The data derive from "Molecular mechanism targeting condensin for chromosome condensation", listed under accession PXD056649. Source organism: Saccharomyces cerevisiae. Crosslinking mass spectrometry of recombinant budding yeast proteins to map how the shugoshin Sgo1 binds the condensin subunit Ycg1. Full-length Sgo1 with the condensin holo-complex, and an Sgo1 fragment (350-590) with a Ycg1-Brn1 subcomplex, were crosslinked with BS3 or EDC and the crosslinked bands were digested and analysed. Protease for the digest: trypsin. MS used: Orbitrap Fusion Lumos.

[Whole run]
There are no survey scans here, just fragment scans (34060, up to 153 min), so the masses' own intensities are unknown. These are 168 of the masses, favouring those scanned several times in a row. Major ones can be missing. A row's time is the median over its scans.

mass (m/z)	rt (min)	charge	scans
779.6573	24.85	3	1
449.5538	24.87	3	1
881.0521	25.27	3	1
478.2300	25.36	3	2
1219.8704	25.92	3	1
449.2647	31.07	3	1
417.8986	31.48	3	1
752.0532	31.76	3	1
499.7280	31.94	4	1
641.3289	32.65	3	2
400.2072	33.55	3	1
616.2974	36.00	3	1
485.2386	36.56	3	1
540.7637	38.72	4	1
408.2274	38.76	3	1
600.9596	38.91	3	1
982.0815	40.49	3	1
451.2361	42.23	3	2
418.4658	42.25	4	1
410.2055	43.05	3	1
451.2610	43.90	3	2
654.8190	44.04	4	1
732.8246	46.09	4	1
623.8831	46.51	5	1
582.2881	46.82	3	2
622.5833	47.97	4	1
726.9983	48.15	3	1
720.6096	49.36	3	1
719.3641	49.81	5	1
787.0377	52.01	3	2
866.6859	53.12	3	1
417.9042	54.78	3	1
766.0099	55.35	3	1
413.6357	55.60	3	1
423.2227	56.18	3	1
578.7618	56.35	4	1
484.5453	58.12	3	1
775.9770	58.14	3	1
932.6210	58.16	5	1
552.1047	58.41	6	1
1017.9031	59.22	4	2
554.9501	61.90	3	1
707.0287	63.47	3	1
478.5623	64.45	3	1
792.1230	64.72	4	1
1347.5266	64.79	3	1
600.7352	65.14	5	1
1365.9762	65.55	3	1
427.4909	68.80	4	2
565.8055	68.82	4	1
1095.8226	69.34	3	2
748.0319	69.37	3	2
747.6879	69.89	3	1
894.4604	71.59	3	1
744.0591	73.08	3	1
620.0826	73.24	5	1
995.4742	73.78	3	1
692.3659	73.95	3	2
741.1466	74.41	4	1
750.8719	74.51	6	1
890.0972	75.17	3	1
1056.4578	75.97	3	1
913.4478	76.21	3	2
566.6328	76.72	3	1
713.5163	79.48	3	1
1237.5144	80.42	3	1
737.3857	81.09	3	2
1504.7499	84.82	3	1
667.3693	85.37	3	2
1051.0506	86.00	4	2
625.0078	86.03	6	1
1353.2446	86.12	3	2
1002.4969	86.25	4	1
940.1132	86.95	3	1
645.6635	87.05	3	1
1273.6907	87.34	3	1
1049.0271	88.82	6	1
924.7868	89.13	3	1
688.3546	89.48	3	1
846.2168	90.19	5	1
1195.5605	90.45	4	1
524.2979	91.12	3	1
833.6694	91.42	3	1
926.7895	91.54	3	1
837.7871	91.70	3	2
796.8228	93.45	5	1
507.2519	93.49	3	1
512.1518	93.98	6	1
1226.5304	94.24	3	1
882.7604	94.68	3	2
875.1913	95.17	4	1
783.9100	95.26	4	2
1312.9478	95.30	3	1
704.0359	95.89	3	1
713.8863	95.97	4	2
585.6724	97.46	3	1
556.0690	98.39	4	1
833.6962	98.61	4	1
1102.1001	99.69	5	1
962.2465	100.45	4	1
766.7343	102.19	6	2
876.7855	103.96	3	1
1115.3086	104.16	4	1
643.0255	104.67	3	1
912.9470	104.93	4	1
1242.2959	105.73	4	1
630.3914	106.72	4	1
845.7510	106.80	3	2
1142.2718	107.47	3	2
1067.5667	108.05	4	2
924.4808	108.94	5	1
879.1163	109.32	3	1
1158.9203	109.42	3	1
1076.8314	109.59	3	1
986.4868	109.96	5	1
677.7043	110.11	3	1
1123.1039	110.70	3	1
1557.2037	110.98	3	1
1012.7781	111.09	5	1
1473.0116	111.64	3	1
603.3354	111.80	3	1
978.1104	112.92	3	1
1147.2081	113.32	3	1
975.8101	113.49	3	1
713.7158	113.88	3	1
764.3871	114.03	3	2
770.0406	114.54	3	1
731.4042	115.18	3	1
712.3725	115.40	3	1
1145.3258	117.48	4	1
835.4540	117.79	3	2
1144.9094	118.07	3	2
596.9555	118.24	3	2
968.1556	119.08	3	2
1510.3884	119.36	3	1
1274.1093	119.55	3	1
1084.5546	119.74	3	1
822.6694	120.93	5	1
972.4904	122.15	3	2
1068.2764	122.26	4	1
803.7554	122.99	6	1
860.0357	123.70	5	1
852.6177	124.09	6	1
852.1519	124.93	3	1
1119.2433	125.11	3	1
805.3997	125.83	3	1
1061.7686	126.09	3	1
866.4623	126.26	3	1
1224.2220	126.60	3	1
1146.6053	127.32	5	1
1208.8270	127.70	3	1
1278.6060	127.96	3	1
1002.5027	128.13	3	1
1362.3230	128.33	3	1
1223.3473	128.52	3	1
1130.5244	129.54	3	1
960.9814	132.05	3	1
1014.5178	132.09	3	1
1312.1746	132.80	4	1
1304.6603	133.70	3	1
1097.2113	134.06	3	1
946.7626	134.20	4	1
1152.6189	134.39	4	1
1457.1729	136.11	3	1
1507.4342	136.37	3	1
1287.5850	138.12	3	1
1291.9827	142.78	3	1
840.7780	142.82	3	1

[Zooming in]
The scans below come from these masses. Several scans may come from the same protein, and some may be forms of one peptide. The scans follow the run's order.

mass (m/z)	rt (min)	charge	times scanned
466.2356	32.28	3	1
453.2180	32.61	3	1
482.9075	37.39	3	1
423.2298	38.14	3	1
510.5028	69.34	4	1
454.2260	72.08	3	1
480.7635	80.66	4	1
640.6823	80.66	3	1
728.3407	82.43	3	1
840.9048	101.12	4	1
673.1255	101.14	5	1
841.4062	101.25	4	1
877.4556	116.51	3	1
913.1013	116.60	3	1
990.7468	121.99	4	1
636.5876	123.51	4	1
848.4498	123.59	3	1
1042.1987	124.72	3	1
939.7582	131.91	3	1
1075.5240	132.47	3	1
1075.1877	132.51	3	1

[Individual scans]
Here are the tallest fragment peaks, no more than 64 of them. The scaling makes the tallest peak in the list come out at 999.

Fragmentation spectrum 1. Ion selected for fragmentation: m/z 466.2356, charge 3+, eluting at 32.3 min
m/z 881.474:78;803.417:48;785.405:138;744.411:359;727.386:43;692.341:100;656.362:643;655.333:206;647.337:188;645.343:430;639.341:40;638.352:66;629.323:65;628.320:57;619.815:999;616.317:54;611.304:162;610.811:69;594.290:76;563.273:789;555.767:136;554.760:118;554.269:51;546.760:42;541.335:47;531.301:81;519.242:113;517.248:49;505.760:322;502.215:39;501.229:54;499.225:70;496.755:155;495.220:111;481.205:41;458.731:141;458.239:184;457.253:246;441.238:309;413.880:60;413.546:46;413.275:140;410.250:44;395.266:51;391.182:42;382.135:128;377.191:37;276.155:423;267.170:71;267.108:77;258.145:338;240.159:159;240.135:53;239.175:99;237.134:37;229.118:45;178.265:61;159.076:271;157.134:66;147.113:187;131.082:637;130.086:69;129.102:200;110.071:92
Fragment ions: 147.113 [y1], 531.301 [y4], 645.343 [y5], 744.411 [y6], 881.474 [y7], 441.238 [y7^2+], 505.760 [y8^2+], 563.273 [y9^2+], 619.815 [y10^2+], 413.546 [y10^3+], 655.333 [y11^2+], 159.076 [b2], 129.102 [y1-H2O], 130.086 [y1-NH3], 628.320 [y5-NH3], 727.386 [y6-NH3], 496.755 [y8-H2O^2+], 554.269 [y9-H2O^2+], 554.760 [y9-NH3^2+], 610.811 [y10-H2O^2+], 611.304 [y10-NH3^2+], 131.082 [a2], 229.118 [internal ID], 237.134 [internal HV], 267.108 [internal EH], 382.135 [internal DEH], 481.205 [internal DEHV], 495.220 [internal IDEH], 110.071 [H immonium], 413.880 [y10^3+ M+1]
Suggested sequence: SAIDEHVNNNRK
Conf.: 99%
Source protein: Serine/threonine-protein kinase SCH9 (SCH9, P11792)

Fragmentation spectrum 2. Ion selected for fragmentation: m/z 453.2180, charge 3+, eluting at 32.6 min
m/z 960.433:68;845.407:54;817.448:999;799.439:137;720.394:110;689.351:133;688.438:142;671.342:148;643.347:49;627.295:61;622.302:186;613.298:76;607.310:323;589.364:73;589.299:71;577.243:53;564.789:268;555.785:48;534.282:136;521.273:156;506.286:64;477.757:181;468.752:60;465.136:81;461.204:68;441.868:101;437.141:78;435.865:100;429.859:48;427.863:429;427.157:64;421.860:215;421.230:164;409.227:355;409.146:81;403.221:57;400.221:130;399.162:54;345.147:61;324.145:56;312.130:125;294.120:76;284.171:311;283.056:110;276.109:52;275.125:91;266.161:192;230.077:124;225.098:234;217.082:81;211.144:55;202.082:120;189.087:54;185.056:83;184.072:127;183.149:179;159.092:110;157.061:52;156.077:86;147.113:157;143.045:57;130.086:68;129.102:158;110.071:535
Fragment ions: 147.113 [y1], 284.171 [y2], 421.230 [y3], 607.310 [y4], 720.394 [y5], 817.448 [y6], 409.227 [y6^2+], 477.757 [y7^2+], 521.273 [y8^2+], 564.789 [y9^2+], 622.302 [y10^2+], 230.077 [b2], 129.102 [y1-H2O], 130.086 [y1-NH3], 266.161 [y2-H2O], 403.221 [y3-H2O], 589.299 [y4-H2O], 555.785 [y9-H2O^2+], 613.298 [y10-H2O^2+], 202.082 [a2], 183.149 [internal PI-CO], 211.144 [internal PI], 225.098 [internal SH], 275.125 [internal HH], 294.120 [internal SSH-H2O], 312.130 [internal SSH], 324.145 [internal WH], 427.157 [internal DSSH], 461.204 [internal WHH], 534.282 [internal HPIW], 671.342 [internal PIWHH], 110.071 [H immonium], 159.092 [W immonium]
Suggested sequence: NDSSHPIWHHK
Conf.: 99%
Source protein: Serine/threonine-protein kinase SCH9 (SCH9, P11792)

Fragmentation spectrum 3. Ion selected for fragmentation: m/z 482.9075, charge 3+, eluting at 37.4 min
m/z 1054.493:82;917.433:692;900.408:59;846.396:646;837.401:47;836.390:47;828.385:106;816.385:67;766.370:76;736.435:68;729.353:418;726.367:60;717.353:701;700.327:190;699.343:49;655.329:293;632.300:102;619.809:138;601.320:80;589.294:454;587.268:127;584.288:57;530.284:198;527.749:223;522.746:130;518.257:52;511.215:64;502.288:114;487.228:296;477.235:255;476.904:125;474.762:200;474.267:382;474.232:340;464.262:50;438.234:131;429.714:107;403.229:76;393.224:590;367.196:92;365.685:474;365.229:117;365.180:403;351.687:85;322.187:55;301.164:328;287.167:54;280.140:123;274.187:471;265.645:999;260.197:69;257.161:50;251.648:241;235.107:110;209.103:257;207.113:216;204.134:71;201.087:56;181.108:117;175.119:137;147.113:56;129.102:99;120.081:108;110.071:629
Fragment ions: 175.119 [y1], 274.187 [y2], 403.229 [y3], 474.267 [y4], 589.294 [y5], 717.353 [y6], 846.396 [y7], 917.433 [y8], 1054.493 [y9], 527.749 [y9^2+], 584.288 [y10^2+], 619.809 [y11^2+], 655.329 [y12^2+], 209.103 [b2], 280.140 [b3], 393.224 [b4], 530.284 [b5], 265.645 [b5^2+], 601.320 [b6], 301.164 [b6^2+], 365.685 [b7^2+], 429.714 [b8^2+], 487.228 [b9^2+], 522.746 [b10^2+], 587.268 [b11^2+], 257.161 [y2-NH3], 699.343 [y6-H2O], 700.327 [y6-NH3], 828.385 [y7-H2O], 900.408 [y8-NH3], 181.108 [a2], 365.229 [a4], 502.288 [a5], 476.904 [prec-H2O^3+], 477.235 [prec-NH3^3+], 201.087 [internal AE], 322.187 [internal ALH], 110.071 [H immonium]
Suggested sequence: HAALHAEQDAEVR
Conf.: 99%
Source protein: Eukaryotic translation initiation factor 3 subunit A (RPG1, P38249)

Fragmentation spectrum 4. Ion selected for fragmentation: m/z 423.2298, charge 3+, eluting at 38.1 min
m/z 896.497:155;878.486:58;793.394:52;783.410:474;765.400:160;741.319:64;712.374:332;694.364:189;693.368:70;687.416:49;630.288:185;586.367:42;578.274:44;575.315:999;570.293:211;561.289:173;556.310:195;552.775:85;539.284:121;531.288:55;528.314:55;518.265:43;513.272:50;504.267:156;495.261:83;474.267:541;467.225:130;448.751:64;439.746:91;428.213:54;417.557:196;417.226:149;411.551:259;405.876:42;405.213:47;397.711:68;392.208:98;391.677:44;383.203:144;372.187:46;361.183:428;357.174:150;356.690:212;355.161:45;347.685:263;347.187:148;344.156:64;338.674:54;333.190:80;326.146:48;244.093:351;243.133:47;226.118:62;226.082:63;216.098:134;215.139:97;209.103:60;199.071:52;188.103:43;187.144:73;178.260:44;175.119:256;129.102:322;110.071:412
Fragment ions: 175.119 [y1], 361.183 [y3], 474.267 [y4], 575.315 [y5], 712.374 [y6], 356.690 [y6^2+], 783.410 [y7], 392.208 [y7^2+], 896.497 [y8], 448.751 [y8^2+], 513.272 [y9^2+], 570.293 [y10^2+], 372.187 [b3], 556.310 [b5], 693.368 [b6], 347.187 [b6^2+], 397.711 [b7^2+], 344.156 [y3-NH3], 694.364 [y6-H2O], 347.685 [y6-H2O^2+], 765.400 [y7-H2O], 383.203 [y7-H2O^2+], 878.486 [y8-H2O], 439.746 [y8-H2O^2+], 504.267 [y9-H2O^2+], 561.289 [y10-H2O^2+], 226.118 [b2-NH3], 355.161 [b3-NH3], 539.284 [b5-NH3], 338.674 [b6-NH3^2+], 528.314 [a5], 417.226 [prec-H2O^3+], 417.557 [prec-NH3^3+], 187.144 [internal TI-CO], 209.103 [internal AH], 215.139 [internal TI], 216.098 [internal NE-CO], 226.082 [internal NE-H2O], 243.133 [internal EI], 244.093 [internal NE], 357.174 [internal NEI], 428.213 [internal NEIA], 110.071 [H immonium]
Suggested sequence: KNEIAHTIGER
Conf.: 99%
Source protein: Serine/threonine-protein kinase SCH9 (SCH9, P11792)

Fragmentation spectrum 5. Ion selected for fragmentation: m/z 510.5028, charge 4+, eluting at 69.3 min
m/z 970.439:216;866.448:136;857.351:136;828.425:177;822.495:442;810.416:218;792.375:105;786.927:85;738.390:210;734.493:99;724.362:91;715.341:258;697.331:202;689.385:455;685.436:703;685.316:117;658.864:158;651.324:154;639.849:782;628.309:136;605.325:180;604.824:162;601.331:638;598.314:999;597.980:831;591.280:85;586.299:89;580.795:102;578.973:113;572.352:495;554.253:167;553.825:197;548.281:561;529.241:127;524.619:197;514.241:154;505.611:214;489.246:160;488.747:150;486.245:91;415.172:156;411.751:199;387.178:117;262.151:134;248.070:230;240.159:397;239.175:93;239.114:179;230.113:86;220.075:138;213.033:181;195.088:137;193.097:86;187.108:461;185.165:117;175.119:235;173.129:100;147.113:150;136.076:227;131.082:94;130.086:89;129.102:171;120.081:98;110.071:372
Fragment ions: 175.119 [y1], 572.352 [y5], 685.436 [y6], 822.495 [y7], 411.751 [y7^2+], 553.825 [y10^2+], 639.849 [y12^2+], 689.385 [y13^2+], 505.611 [y14^3+], 524.619 [y15^3+], 578.973 [y16^3+], 597.980 [y17^3+], 651.324 [y18^3+], 488.747 [y18^4+], 248.070 [b2], 220.075 [a2], 195.088 [internal GH], 415.172 [internal GYGH], 110.071 [H immonium], 136.076 [Y immonium], 598.314 [y17^3+ M+1]
Suggested sequence: SC(cam)GYGHVGDGNIHLNIAVR
Conf.: 99%
Source protein: D-2-hydroxyglutarate--pyruvate transhydrogenase DLD3 (DLD3, P39976)

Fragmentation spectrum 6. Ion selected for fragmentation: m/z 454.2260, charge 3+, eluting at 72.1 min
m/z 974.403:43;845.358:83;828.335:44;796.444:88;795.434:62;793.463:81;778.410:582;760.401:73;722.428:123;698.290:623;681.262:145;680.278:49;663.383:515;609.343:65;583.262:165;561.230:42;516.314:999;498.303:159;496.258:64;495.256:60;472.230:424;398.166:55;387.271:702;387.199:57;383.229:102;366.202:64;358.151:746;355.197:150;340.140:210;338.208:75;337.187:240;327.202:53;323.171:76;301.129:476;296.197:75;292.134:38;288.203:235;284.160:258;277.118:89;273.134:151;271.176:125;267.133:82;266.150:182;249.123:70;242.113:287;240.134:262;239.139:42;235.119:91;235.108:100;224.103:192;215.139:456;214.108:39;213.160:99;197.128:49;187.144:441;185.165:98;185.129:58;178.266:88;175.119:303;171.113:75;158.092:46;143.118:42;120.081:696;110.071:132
Fragment ions: 175.119 [y1], 288.203 [y2], 387.271 [y3], 516.314 [y4], 663.383 [y5], 778.410 [y6], 301.129 [b2], 358.151 [b3], 583.262 [b5], 292.134 [b5^2+], 698.290 [b6], 845.358 [b7], 974.403 [b8], 158.092 [y1-NH3], 271.176 [y2-NH3], 498.303 [y4-H2O], 760.401 [y6-H2O], 340.140 [b3-H2O], 680.278 [b6-H2O], 681.262 [b6-NH3], 828.335 [b7-NH3], 273.134 [a2], 185.165 [internal VL-CO], 213.160 [internal VL], 249.123 [internal FE-CO], 277.118 [internal FE], 398.166 [internal GPQD], 110.071 [H immonium], 120.081 [F immonium]
Suggested sequence: HYGPQDFEVLR
Conf.: 99%
Source protein: Serine/threonine-protein kinase SCH9 (SCH9, P11792)

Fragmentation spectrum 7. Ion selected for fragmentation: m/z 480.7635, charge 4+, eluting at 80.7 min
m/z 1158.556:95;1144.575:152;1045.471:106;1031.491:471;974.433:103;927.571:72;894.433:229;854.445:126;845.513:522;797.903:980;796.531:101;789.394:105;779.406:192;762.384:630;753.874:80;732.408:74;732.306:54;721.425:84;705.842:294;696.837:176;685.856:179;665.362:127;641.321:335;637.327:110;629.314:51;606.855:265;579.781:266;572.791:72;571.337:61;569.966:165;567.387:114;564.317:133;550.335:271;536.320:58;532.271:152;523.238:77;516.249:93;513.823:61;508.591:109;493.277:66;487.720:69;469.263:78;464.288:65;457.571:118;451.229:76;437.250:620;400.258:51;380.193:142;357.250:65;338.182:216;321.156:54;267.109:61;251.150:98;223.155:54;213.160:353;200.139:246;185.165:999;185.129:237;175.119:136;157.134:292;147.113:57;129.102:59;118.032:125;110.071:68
Fragment ions: 175.119 [y1], 338.182 [y2], 437.250 [y3], 550.335 [y4], 665.362 [y5], 779.406 [y6], 894.433 [y7], 1031.491 [y8], 516.249 [y8^2+], 1144.575 [y9], 572.791 [y9^2+], 641.321 [y10^2+], 705.842 [y11^2+], 762.384 [y12^2+], 508.591 [y12^3+], 797.903 [y13^2+], 532.271 [y13^3+], 854.445 [y14^2+], 569.966 [y14^3+], 213.160 [b2], 685.856 [b12^2+], 457.571 [b12^3+], 321.156 [y2-NH3], 696.837 [y11-H2O^2+], 753.874 [y12-NH3^2+], 789.394 [y13-NH3^2+], 185.165 [a2], 157.134 [internal LA-CO], 185.129 [internal LA], 223.155 [internal HL-CO], 251.150 [internal HL], 267.109 [internal EH], 380.193 [internal LEH], 451.229 [internal ALEH], 493.277 [internal LEHL], 110.071 [H immonium]
Suggested sequence: LVLALEHLHDNDIVYR
Conf.: 99%
Source protein: Serine/threonine-protein kinase SCH9 (SCH9, P11792)

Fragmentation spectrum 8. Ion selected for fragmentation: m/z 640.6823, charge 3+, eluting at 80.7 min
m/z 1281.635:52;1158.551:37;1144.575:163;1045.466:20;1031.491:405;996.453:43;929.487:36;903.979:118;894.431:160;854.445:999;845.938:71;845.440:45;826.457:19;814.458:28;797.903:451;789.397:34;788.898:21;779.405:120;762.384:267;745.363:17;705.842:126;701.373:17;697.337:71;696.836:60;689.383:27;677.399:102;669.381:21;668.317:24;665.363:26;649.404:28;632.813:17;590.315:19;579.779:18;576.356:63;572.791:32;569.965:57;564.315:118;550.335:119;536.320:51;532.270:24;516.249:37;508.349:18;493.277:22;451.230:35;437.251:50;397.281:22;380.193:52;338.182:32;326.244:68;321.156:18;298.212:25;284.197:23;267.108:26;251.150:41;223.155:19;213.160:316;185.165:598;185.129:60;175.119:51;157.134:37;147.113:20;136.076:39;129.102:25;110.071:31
The same neutral mass as scan 7, at another charge and at about the same time. Shared peaks include that scan's y9, y9^2+, y11^2+, y12^2+, y13^2+, y13^3+, y14^2+ and y14^3+.
Fragment ions: 175.119 [y1], 338.182 [y2], 437.251 [y3], 550.335 [y4], 665.363 [y5], 779.405 [y6], 894.431 [y7], 1031.491 [y8], 516.249 [y8^2+], 1144.575 [y9], 572.791 [y9^2+], 1281.635 [y10], 705.842 [y11^2+], 762.384 [y12^2+], 797.903 [y13^2+], 532.270 [y13^3+], 854.445 [y14^2+], 569.965 [y14^3+], 903.979 [y15^2+], 213.160 [b2], 326.244 [b3], 397.281 [b4], 321.156 [y2-NH3], 632.813 [y10-NH3^2+], 696.836 [y11-H2O^2+], 788.898 [y13-H2O^2+], 845.440 [y14-H2O^2+], 845.938 [y14-NH3^2+], 185.165 [a2], 157.134 [internal LA-CO], 185.129 [internal LA], 223.155 [internal HL-CO], 251.150 [internal HL], 267.108 [internal EH], 284.197 [internal VLA], 298.212 [internal LAL], 380.193 [internal LEH], 451.230 [internal ALEH], 493.277 [internal LEHL], 110.071 [H immonium], 136.076 [Y immonium], 697.337 [y11-H2O^2+ M+1], 789.397 [y13-H2O^2+ M+1]
Suggested sequence: LVLALEHLHDNDIVYR
Conf.: 99%
Source protein: Serine/threonine-protein kinase SCH9 (SCH9, P11792)

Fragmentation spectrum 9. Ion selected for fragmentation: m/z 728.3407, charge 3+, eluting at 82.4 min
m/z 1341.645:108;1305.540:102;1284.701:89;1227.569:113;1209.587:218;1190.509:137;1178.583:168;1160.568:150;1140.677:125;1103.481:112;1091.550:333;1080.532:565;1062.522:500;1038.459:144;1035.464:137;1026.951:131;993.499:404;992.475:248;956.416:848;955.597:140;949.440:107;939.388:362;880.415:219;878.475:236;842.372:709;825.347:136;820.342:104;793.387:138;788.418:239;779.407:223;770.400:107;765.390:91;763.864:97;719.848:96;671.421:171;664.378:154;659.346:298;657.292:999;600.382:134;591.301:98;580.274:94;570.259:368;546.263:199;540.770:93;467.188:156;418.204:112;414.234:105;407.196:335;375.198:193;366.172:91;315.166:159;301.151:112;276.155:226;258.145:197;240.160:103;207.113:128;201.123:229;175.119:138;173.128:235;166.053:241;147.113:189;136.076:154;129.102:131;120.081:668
Fragment ions: 147.113 [y1], 276.155 [y2], 407.196 [y3], 570.259 [y4], 657.292 [y5], 842.372 [y7], 956.416 [y8], 1103.481 [y9], 1190.509 [y10], 1305.540 [y11], 1035.464 [y18^2+], 201.123 [b2], 315.166 [b3], 414.234 [b4], 664.378 [b6], 779.407 [b7], 878.475 [b8], 993.499 [b9], 1080.532 [b10], 540.770 [b10^2+], 1341.645 [b12], 763.864 [b14^2+], 129.102 [y1-H2O], 258.145 [y2-H2O], 825.347 [y7-NH3], 939.388 [y8-NH3], 820.342 [y14-NH3^2+], 1026.951 [y18-NH3^2+], 1062.522 [b10-H2O], 1209.587 [b11-H2O], 173.128 [a2], 301.151 [internal SNV], 467.188 [internal HDVD], 120.081 [F immonium], 136.076 [Y immonium]
Suggested sequence: LSNVLHDVDSFNNASYMEK
Conf.: 99%
Source protein: Eukaryotic translation initiation factor 3 subunit A (RPG1, P38249)

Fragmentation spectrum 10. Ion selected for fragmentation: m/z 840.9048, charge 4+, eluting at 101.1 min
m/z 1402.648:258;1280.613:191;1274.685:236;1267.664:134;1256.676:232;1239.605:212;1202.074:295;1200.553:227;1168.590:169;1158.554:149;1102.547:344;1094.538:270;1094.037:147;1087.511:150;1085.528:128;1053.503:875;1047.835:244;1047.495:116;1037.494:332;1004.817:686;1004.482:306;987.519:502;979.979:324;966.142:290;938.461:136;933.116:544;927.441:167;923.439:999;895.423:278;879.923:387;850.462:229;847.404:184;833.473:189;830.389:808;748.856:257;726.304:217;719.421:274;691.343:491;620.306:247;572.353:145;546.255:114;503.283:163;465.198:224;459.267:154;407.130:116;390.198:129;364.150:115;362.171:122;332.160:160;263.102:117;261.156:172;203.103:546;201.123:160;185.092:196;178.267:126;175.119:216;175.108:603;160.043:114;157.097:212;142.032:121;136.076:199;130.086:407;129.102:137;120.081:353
Fragment ions: 175.119 [y1], 459.267 [y4], 572.353 [y5], 719.421 [y6], 850.462 [y7], 987.519 [y8], 1102.547 [y9], 1239.605 [y10], 620.306 [y10^2+], 691.343 [y12^2+], 748.856 [y13^2+], 830.389 [y14^2+], 879.923 [y15^2+], 923.439 [y16^2+], 979.979 [y17^2+], 1037.494 [y18^2+], 1094.037 [y19^2+], 1158.554 [y20^2+], 1202.074 [y21^2+], 847.404 [y22^3+], 895.423 [y24^3+], 933.116 [y25^3+], 966.142 [y26^3+], 1004.482 [y27^3+], 1053.503 [y28^3+], 203.103 [b2], 465.198 [b4], 1402.648 [b13], 1085.528 [y9-NH3], 185.092 [b2-H2O], 332.160 [b3-H2O], 546.255 [b5-H2O], 175.108 [a2], 201.123 [internal IS], 263.102 [internal FD], 362.171 [internal FDV], 364.150 [internal TFD], 120.081 [F immonium], 136.076 [Y immonium], 1004.817 [y27^3+ M+1], 1094.538 [y19^2+ M+1]
Suggested sequence: TTFDVLGSHSELDISVYDAAHDHMFLGQVR
Conf.: 99%
Source protein: Serine/threonine-protein kinase SCH9 (SCH9, P11792)

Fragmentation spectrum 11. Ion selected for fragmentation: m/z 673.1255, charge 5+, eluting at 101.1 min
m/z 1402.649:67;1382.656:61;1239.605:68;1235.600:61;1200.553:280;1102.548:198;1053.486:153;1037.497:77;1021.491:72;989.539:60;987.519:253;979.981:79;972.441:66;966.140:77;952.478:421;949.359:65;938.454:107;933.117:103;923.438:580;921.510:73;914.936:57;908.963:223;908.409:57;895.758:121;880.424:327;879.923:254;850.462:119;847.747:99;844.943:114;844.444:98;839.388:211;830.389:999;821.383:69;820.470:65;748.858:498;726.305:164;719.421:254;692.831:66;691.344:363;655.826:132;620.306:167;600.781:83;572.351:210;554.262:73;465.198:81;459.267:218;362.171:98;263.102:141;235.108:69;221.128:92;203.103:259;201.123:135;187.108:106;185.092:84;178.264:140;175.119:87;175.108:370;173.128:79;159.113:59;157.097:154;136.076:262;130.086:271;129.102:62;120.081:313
Fragment ions: 175.119 [y1], 459.267 [y4], 572.351 [y5], 719.421 [y6], 850.462 [y7], 987.519 [y8], 1102.548 [y9], 1239.605 [y10], 620.306 [y10^2+], 655.826 [y11^2+], 691.344 [y12^2+], 748.858 [y13^2+], 830.389 [y14^2+], 879.923 [y15^2+], 923.438 [y16^2+], 979.981 [y17^2+], 1037.497 [y18^2+], 933.117 [y25^3+], 966.140 [y26^3+], 203.103 [b2], 465.198 [b4], 1402.649 [b13], 821.383 [y14-H2O^2+], 185.092 [b2-H2O], 175.108 [a2], 159.113 [internal SV-CO], 173.128 [internal IS-CO], 187.108 [internal SV], 201.123 [internal IS], 235.108 [internal FD-CO], 263.102 [internal FD], 362.171 [internal FDV], 120.081 [F immonium], 136.076 [Y immonium], 880.424 [y15^2+ M+1]
Suggested sequence: TTFDVLGSHSELDISVYDAAHDHMFLGQVR selected as M+1
Conf.: 99%
Source protein: Serine/threonine-protein kinase SCH9 (SCH9, P11792)

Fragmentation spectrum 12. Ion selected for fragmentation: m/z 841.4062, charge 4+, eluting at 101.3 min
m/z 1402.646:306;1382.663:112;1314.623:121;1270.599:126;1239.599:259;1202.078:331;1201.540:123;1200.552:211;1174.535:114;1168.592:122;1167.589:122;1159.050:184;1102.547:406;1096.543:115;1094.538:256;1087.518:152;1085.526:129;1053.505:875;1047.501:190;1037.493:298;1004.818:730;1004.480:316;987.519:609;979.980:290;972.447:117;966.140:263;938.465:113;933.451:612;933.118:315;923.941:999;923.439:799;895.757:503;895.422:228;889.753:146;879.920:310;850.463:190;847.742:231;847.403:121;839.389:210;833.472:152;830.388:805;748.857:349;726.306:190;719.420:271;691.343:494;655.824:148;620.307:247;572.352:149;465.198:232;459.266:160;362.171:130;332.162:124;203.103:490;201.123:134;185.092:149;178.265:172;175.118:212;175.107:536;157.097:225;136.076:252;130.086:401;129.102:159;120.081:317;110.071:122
Fragment ions: 175.118 [y1], 459.266 [y4], 572.352 [y5], 719.420 [y6], 850.463 [y7], 987.519 [y8], 1102.547 [y9], 1239.599 [y10], 620.307 [y10^2+], 655.824 [y11^2+], 691.343 [y12^2+], 748.857 [y13^2+], 830.388 [y14^2+], 879.920 [y15^2+], 923.439 [y16^2+], 979.980 [y17^2+], 1037.493 [y18^2+], 1202.078 [y21^2+], 1270.599 [y22^2+], 847.403 [y22^3+], 895.422 [y24^3+], 933.118 [y25^3+], 966.140 [y26^3+], 1004.480 [y27^3+], 1053.505 [y28^3+], 203.103 [b2], 465.198 [b4], 1174.535 [b11], 1402.646 [b13], 1085.526 [y9-NH3], 185.092 [b2-H2O], 332.162 [b3-H2O], 923.941 [b17-H2O^2+], 175.107 [a2], 201.123 [internal IS], 362.171 [internal FDV], 110.071 [H immonium], 120.081 [F immonium], 136.076 [Y immonium], 847.742 [y22^3+ M+1], 895.757 [y24^3+ M+1], 933.451 [y25^3+ M+1], 1004.818 [y27^3+ M+1]
Suggested sequence: TTFDVLGSHSELDISVYDAAHDHMFLGQVR selected as M+2
Conf.: 99%
Source protein: Serine/threonine-protein kinase SCH9 (SCH9, P11792)

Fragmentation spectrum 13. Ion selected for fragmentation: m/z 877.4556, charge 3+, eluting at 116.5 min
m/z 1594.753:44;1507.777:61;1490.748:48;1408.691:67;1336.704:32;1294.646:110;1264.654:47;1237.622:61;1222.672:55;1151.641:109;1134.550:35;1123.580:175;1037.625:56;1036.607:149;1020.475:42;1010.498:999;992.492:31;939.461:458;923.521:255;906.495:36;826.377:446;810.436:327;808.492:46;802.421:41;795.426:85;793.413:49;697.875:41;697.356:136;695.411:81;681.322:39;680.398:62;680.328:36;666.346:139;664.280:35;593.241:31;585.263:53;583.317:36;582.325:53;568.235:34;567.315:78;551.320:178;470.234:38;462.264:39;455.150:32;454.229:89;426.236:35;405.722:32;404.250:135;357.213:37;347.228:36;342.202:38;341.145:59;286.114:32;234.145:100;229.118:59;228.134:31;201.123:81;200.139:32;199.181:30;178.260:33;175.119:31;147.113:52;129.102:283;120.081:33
Fragment ions: 147.113 [y1], 234.145 [y2], 347.228 [y3], 404.250 [y4], 551.320 [y5], 666.346 [y6], 826.377 [y7], 939.461 [y8], 470.234 [y8^2+], 1010.498 [y9], 1123.580 [y10], 1237.622 [y11], 1294.646 [y12], 1408.691 [y13], 1594.753 [y15], 229.118 [b2], 357.213 [b3], 697.356 [b6], 810.436 [b7], 405.722 [b7^2+], 923.521 [b8], 462.264 [b8^2+], 1036.607 [b9], 1151.641 [b10], 1222.672 [b11], 1336.704 [b12], 1507.777 [b14], 129.102 [y1-H2O], 992.492 [y9-H2O], 680.328 [b6-NH3], 793.413 [b7-NH3], 906.495 [b8-NH3], 567.315 [b10-H2O^2+], 1490.748 [b14-NH3], 802.421 [b15-NH3^2+], 201.123 [a2], 200.139 [internal NI-CO], 228.134 [internal NI], 286.114 [internal NGN], 341.145 [internal PEN], 342.202 [internal LLD], 454.229 [internal PENI], 680.398 [internal PENILL], 120.081 [F immonium]
Suggested sequence: DLKPENILLDANGNIALC(cam)DFGLSK
Conf.: 99%
Source protein: Serine/threonine-protein kinase SCH9 (SCH9, P11792)

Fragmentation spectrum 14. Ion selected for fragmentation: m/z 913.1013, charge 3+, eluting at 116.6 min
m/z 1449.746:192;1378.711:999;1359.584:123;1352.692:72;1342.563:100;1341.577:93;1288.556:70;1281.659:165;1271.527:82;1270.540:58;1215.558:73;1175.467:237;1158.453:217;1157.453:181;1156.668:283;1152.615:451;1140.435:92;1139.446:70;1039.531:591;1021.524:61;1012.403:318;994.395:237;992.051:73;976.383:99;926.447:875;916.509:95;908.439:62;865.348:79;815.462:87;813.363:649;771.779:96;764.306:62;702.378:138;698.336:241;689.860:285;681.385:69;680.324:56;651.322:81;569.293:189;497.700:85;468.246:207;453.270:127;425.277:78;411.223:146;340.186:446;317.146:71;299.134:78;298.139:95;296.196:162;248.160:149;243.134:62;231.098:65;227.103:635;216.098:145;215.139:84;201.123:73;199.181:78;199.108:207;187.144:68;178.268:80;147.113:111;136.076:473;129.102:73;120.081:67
Fragment ions: 147.113 [y1], 248.160 [y2], 411.223 [y3], 468.246 [y4], 569.293 [y5], 698.336 [y6], 813.363 [y7], 926.447 [y8], 1039.531 [y9], 1152.615 [y10], 1281.659 [y11], 1378.711 [y12], 689.860 [y12^2+], 1449.746 [y13], 216.098 [b2], 317.146 [b3], 1012.403 [b9], 1175.467 [b10], 1288.556 [b11], 1359.584 [b12], 129.102 [y1-H2O], 680.324 [y6-H2O], 908.439 [y8-H2O], 1021.524 [y9-H2O], 299.134 [b3-H2O], 764.306 [b7-H2O], 865.348 [b8-H2O], 994.395 [b9-H2O], 1157.453 [b10-H2O], 1270.540 [b11-H2O], 1271.527 [b11-NH3], 1341.577 [b12-H2O], 1342.563 [b12-NH3], 199.108 [internal PE-CO], 215.139 [internal EL-CO], 227.103 [internal PE], 231.098 [internal TE], 243.134 [internal EL], 298.139 [internal APE], 340.186 [internal PEL], 453.270 [internal PELL], 681.385 [internal PELLLD], 120.081 [F immonium], 136.076 [Y immonium], 1158.453 [b10-H2O M+1]
Suggested sequence: TNTFC(cam)GTTEYLAPELLLDETGYTK
Conf.: 99%
Source protein: Serine/threonine-protein kinase SCH9 (SCH9, P11792)

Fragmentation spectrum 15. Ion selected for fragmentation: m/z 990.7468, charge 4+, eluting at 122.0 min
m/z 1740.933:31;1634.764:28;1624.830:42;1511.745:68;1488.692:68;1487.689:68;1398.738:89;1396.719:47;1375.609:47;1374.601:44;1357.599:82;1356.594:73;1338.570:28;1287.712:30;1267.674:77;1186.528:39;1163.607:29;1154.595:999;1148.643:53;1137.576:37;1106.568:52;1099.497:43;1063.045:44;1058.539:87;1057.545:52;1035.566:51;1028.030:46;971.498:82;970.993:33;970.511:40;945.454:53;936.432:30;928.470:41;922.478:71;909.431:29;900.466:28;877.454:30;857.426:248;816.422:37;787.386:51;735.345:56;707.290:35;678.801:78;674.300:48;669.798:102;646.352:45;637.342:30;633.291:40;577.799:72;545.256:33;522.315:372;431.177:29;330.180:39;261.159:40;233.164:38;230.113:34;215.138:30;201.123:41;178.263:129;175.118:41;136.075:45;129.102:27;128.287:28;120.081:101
Fragment ions: 175.118 [y1], 522.315 [y4], 637.342 [y5], 857.426 [y7], 970.511 [y8], 1057.545 [y9], 1154.595 [y10], 577.799 [y10^2+], 1267.674 [y11], 1396.719 [y12], 1511.745 [y13], 1624.830 [y14], 970.993 [y17^2+], 1063.045 [y19^2+], 1106.568 [y20^2+], 431.177 [b4], 707.290 [b6], 936.432 [b8], 1099.497 [b9], 1186.528 [b10], 1374.601 [b12], 1487.689 [b13], 1634.764 [b14], 1137.576 [y10-NH3], 1356.594 [b12-H2O], 678.801 [b12-H2O^2+], 735.345 [b13-H2O^2+], 909.431 [b16-NH3^2+], 201.123 [internal LS], 215.138 [internal TI], 230.113 [internal TQ], 233.164 [internal IF-CO], 261.159 [internal IF], 633.291 [internal PSIGYD], 120.081 [F immonium], 136.075 [Y immonium], 971.498 [y17^2+ M+1], 1058.539 [y9 M+1], 1357.599 [b12-H2O M+1], 1375.609 [b12 M+1], 1488.692 [b13 M+1]
Suggested sequence: ATEEEFKTYSSTIFLSAISTQLDEIPSIGYDPHLR selected as M+1
Conf.: 99%
Source protein: Eukaryotic translation initiation factor 3 subunit A (RPG1, P38249)

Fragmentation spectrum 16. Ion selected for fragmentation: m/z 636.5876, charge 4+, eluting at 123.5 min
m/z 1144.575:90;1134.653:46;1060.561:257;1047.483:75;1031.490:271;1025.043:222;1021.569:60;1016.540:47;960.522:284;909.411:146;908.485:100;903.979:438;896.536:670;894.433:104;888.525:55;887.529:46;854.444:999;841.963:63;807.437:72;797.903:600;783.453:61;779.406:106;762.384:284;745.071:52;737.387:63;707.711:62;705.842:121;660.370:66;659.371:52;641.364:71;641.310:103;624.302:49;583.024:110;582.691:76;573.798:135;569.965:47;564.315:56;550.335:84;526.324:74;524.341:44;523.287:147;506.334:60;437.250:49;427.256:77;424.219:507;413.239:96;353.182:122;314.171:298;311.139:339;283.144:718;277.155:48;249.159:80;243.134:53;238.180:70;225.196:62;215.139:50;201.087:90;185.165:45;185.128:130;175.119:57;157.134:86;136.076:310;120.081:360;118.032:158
Against scan 8, this peptide measures about 623.30 Da heavier. The peaks in common include scan 8's y8, y9, y11^2+, y12^2+, y13^2+, y14^2+, y14^3+ and y15^2+.
Fragment ions: 175.119 [y1], 437.250 [y3], 550.335 [y4], 779.406 [y6], 894.433 [y7], 1031.490 [y8], 1144.575 [y9], 705.842 [y11^2+], 762.384 [y12^2+], 797.903 [y13^2+], 854.444 [y14^2+], 569.965 [y14^3+], 903.979 [y15^2+], 960.522 [y16^2+], 1025.043 [y17^2+], 1060.561 [y18^2+], 745.071 [y19^3+], 311.139 [b2], 424.219 [b3], 624.302 [b5], 737.387 [b6], 283.144 [a2], 157.134 [internal IA-CO], 185.128 [internal IA], 201.087 [internal AE], 215.139 [internal EL-CO], 243.134 [internal EL], 249.159 [internal YI-CO], 277.155 [internal YI], 314.171 [internal IAE], 413.239 [internal AELV], 427.256 [internal IAEL], 120.081 [F immonium], 136.076 [Y immonium]
Suggested sequence: FYIAELVLALEHLHDNDIVYR
Conf.: 99%
Source protein: Serine/threonine-protein kinase SCH9 (SCH9, P11792)

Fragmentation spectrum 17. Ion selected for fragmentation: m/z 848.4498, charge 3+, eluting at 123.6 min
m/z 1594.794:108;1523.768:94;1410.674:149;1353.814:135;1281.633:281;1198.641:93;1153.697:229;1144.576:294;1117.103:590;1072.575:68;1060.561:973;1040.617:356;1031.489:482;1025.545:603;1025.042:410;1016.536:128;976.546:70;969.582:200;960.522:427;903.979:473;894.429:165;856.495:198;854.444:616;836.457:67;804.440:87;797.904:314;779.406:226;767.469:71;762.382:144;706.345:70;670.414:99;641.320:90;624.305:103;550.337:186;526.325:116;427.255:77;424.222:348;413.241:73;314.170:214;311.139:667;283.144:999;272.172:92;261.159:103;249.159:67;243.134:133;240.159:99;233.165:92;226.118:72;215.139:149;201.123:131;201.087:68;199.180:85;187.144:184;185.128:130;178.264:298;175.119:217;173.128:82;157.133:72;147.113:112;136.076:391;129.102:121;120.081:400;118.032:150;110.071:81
The same neutral mass as scan 16, at another charge and at about the same time. Recurring here: that scan's y9, y12^2+, y13^2+, y14^2+, y15^2+, y16^2+, y17^2+ and y18^2+.
Fragment ions: 175.119 [y1], 550.337 [y4], 779.406 [y6], 894.429 [y7], 1031.489 [y8], 1144.576 [y9], 1281.633 [y10], 641.320 [y10^2+], 1410.674 [y11], 1523.768 [y12], 762.382 [y12^2+], 1594.794 [y13], 797.904 [y13^2+], 854.444 [y14^2+], 903.979 [y15^2+], 960.522 [y16^2+], 1025.042 [y17^2+], 1060.561 [y18^2+], 1117.103 [y19^2+], 1198.641 [y20^2+], 311.139 [b2], 424.222 [b3], 624.305 [b5], 836.457 [b7], 1016.536 [y17-NH3^2+], 283.144 [a2], 157.133 [internal IA-CO], 185.128 [internal IA], 201.087 [internal AE], 215.139 [internal EL-CO], 243.134 [internal EL], 314.170 [internal IAE], 413.241 [internal AELV], 427.255 [internal IAEL], 110.071 [H immonium], 120.081 [F immonium], 136.076 [Y immonium], 1025.545 [y17^2+ M+1]
Suggested sequence: FYIAELVLALEHLHDNDIVYR
Conf.: 99%
Source protein: Serine/threonine-protein kinase SCH9 (SCH9, P11792)

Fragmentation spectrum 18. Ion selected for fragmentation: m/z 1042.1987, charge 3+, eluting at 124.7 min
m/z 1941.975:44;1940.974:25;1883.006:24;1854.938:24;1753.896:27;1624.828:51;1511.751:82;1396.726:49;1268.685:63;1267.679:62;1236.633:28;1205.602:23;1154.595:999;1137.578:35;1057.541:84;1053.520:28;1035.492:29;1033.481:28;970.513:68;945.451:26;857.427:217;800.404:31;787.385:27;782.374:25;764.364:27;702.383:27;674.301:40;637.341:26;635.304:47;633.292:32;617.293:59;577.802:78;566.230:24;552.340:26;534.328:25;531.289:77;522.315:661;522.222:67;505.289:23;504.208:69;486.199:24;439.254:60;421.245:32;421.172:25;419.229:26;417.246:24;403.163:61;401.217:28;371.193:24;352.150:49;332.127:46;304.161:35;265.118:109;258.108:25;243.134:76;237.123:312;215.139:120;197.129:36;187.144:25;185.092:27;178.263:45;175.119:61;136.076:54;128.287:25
Fragment ions: 175.119 [y1], 522.315 [y4], 637.341 [y5], 800.404 [y6], 857.427 [y7], 970.513 [y8], 1057.541 [y9], 1154.595 [y10], 577.802 [y10^2+], 1267.679 [y11], 1396.726 [y12], 1511.751 [y13], 1624.828 [y14], 1940.974 [y17], 1236.633 [y22^2+], 265.118 [b2], 352.150 [b3], 505.289 [y4-NH3], 1137.578 [y10-NH3], 421.172 [b4-H2O], 522.222 [b5-H2O], 635.304 [b6-H2O], 782.374 [b7-H2O], 1053.520 [b10-H2O], 237.123 [a2], 185.092 [internal PS], 187.144 [internal TI-CO], 197.129 [internal TI-H2O], 215.139 [internal TI], 243.134 [internal EI], 419.229 [internal FLSA], 633.292 [internal PSIGYD], 136.076 [Y immonium], 1268.685 [y11 M+1], 1941.975 [y17 M+1]
Suggested sequence: TYSSTIFLSAISTQLDEIPSIGYDPHLR
Conf.: 99%
Source protein: Eukaryotic translation initiation factor 3 subunit A (RPG1, P38249)

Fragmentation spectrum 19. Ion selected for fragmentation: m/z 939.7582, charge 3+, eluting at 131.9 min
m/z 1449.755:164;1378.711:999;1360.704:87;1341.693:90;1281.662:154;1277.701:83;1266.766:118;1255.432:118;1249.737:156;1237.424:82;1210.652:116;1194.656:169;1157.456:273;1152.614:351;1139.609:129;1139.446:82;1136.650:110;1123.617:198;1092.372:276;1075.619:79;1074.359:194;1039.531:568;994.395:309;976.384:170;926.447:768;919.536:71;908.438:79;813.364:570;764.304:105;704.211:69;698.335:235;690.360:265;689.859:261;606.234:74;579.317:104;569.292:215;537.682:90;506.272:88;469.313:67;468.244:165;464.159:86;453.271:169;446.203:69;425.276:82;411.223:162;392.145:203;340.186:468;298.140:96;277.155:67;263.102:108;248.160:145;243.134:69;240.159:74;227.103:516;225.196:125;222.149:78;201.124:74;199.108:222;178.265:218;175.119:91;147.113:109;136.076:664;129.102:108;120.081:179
Against scan 14, this peptide measures about 79.97 Da heavier. Shared peaks include scan 14's y7, y8, y9, y10, y11, y12, y12^2+ and y13. Moved by the same mass: that scan's b9 to 1092.372, b10 to 1255.432.
Fragment ions: 147.113 [y1], 248.160 [y2], 411.223 [y3], 468.244 [y4], 569.292 [y5], 698.335 [y6], 813.364 [y7], 926.447 [y8], 1039.531 [y9], 1152.614 [y10], 1281.662 [y11], 1378.711 [y12], 689.859 [y12^2+], 1449.755 [y13], 704.211 [b5], 1092.372 [b9], 1255.432 [b10], 129.102 [y1-H2O], 908.438 [y8-H2O], 1360.704 [y12-H2O], 446.203 [b4-H3PO4], 606.234 [b5-H3PO4], 764.304 [b7-H3PO4], 994.395 [b9-H3PO4], 1074.359 [b9-H2O], 1157.456 [b10-H3PO4], 1237.424 [b10-H2O], 199.108 [internal PE-CO], 227.103 [internal PE], 243.134 [internal EL], 277.155 [internal YL], 298.140 [internal APE], 340.186 [internal PEL], 453.271 [internal PELL], 120.081 [F immonium], 136.076 [Y immonium], 690.360 [y12^2+ M+1]
Suggested sequence: T(ph)NTFC(cam)GTTEYLAPELLLDETGYTK
Conf.: 55%
Lower-ranked matches: TNT(ph)FC(cam)GTTEYLAPELLLDETGYTK (40%)
Source protein: Serine/threonine-protein kinase SCH9 (SCH9, P11792)

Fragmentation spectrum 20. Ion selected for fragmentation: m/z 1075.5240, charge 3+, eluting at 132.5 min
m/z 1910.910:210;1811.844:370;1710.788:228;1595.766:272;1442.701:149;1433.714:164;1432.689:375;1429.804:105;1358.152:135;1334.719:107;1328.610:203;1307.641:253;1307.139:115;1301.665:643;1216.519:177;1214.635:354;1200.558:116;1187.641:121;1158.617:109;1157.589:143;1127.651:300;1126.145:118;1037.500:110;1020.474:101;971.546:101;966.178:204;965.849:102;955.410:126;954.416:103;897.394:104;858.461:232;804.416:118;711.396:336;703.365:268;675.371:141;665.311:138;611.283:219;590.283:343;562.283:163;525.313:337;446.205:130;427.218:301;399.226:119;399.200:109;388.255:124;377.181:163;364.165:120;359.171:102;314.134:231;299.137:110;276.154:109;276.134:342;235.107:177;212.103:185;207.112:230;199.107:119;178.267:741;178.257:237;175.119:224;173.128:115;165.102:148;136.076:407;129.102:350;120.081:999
Fragment ions: 388.255 [y3], 525.313 [y4], 711.396 [y5], 858.461 [y6], 971.546 [y7], 1214.635 [y10], 1301.665 [y11], 1595.766 [y13], 1710.788 [y14], 1811.844 [y15], 1910.910 [y16], 1307.139 [y22^2+], 235.107 [b2], 611.283 [b5], 1037.500 [b9], 1200.558 [b10], 129.102 [y1-H2O], 364.165 [b3-H2O], 1020.474 [b9-NH3], 207.112 [a2], 199.107 [internal TP], 276.134 [internal FQ], 314.134 [internal PTD], 359.171 [internal FQT-H2O], 377.181 [internal FQT], 427.218 [internal PTDL], 590.283 [internal PTDLY], 703.365 [internal PTDLYL], 120.081 [F immonium], 136.076 [Y immonium], 1307.641 [y22^2+ M+1]
Suggested sequence: FSFQTPTDLYLVTDYMSGGELFWHLQK selected as M+1
Conf.: 99%
Source protein: Serine/threonine-protein kinase SCH9 (SCH9, P11792)

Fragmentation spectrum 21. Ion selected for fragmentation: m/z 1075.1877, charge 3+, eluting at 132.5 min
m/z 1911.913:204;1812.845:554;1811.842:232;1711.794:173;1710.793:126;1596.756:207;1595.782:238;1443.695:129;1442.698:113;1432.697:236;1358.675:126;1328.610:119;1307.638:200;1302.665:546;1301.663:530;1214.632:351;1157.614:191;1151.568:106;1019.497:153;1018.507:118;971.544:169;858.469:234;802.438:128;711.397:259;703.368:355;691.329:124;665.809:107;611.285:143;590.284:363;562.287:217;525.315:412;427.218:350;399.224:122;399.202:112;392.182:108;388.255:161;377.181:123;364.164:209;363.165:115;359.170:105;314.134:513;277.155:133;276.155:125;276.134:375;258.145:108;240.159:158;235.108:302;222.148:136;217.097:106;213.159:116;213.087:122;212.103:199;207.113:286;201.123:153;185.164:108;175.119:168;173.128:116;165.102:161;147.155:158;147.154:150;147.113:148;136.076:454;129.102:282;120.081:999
Fragment ions: 147.113 [y1], 388.255 [y3], 525.315 [y4], 711.397 [y5], 858.469 [y6], 971.544 [y7], 1157.614 [y9], 1214.632 [y10], 1301.663 [y11], 1432.697 [y12], 1595.782 [y13], 1710.793 [y14], 1811.842 [y15], 235.108 [b2], 611.285 [b5], 129.102 [y1-H2O], 258.145 [y2-NH3], 217.097 [b2-H2O], 364.164 [b3-H2O], 1019.497 [b9-H2O], 207.113 [a2], 173.128 [internal VT-CO], 185.164 [internal LV-CO], 201.123 [internal VT], 213.159 [internal LV], 276.134 [internal FQ], 277.155 [internal LY], 314.134 [internal PTD], 359.170 [internal FQT-H2O], 363.165 [internal SFQ], 377.181 [internal FQT], 392.182 [internal DLY], 427.218 [internal PTDL], 590.284 [internal PTDLY], 703.368 [internal PTDLYL], 120.081 [F immonium], 136.076 [Y immonium], 1302.665 [y11 M+1], 1711.794 [y14 M+1]
Suggested sequence: FSFQTPTDLYLVTDYMSGGELFWHLQK
Conf.: 99%
Source protein: Serine/threonine-protein kinase SCH9 (SCH9, P11792)

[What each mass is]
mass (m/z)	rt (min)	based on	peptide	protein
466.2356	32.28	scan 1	SAIDEHVNNNRK	SCH9
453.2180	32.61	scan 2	NDSSHPIWHHK	SCH9
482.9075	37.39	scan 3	HAALHAEQDAEVR	RPG1
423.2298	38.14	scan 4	KNEIAHTIGER	SCH9
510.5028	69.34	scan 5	SC(cam)GYGHVGDGNIHLNIAVR	DLD3
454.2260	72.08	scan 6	HYGPQDFEVLR	SCH9
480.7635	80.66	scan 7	LVLALEHLHDNDIVYR	SCH9
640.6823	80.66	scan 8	LVLALEHLHDNDIVYR	SCH9
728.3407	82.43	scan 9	LSNVLHDVDSFNNASYMEK	RPG1
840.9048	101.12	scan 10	TTFDVLGSHSELDISVYDAAHDHMFLGQVR	SCH9
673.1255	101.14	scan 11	TTFDVLGSHSELDISVYDAAHDHMFLGQVR selected as M+1	SCH9
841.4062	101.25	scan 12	TTFDVLGSHSELDISVYDAAHDHMFLGQVR selected as M+2	SCH9
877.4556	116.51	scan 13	DLKPENILLDANGNIALC(cam)DFGLSK	SCH9
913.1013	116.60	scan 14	TNTFC(cam)GTTEYLAPELLLDETGYTK	SCH9
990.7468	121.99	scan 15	ATEEEFKTYSSTIFLSAISTQLDEIPSIGYDPHLR selected as M+1	RPG1
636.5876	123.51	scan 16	FYIAELVLALEHLHDNDIVYR	SCH9
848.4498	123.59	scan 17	FYIAELVLALEHLHDNDIVYR	SCH9
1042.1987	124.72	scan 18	TYSSTIFLSAISTQLDEIPSIGYDPHLR	RPG1
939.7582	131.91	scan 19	T(ph)NTFC(cam)GTTEYLAPELLLDETGYTK (site uncertain)	SCH9
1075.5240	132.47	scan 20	FSFQTPTDLYLVTDYMSGGELFWHLQK selected as M+1	SCH9
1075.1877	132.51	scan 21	FSFQTPTDLYLVTDYMSGGELFWHLQK	SCH9

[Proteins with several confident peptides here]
- Scans 1, 2, 4, 6, 7, 8, 10, 11, 12, 13, 14, 16, 17, 19, 20 and 21: 10 peptides of Serine/threonine-protein kinase SCH9 (SCH9, P11792). These scans cover residues 321-361, 406-416, 451-461, 480-506, 517-561, 568-591 and 742-753 of its 824 residues.
- Scans 3, 9, 15 and 18: 4 peptides of Eukaryotic translation initiation factor 3 subunit A (RPG1, P38249). These scans cover residues 316-350, 560-578 and 618-630 of its 964 residues.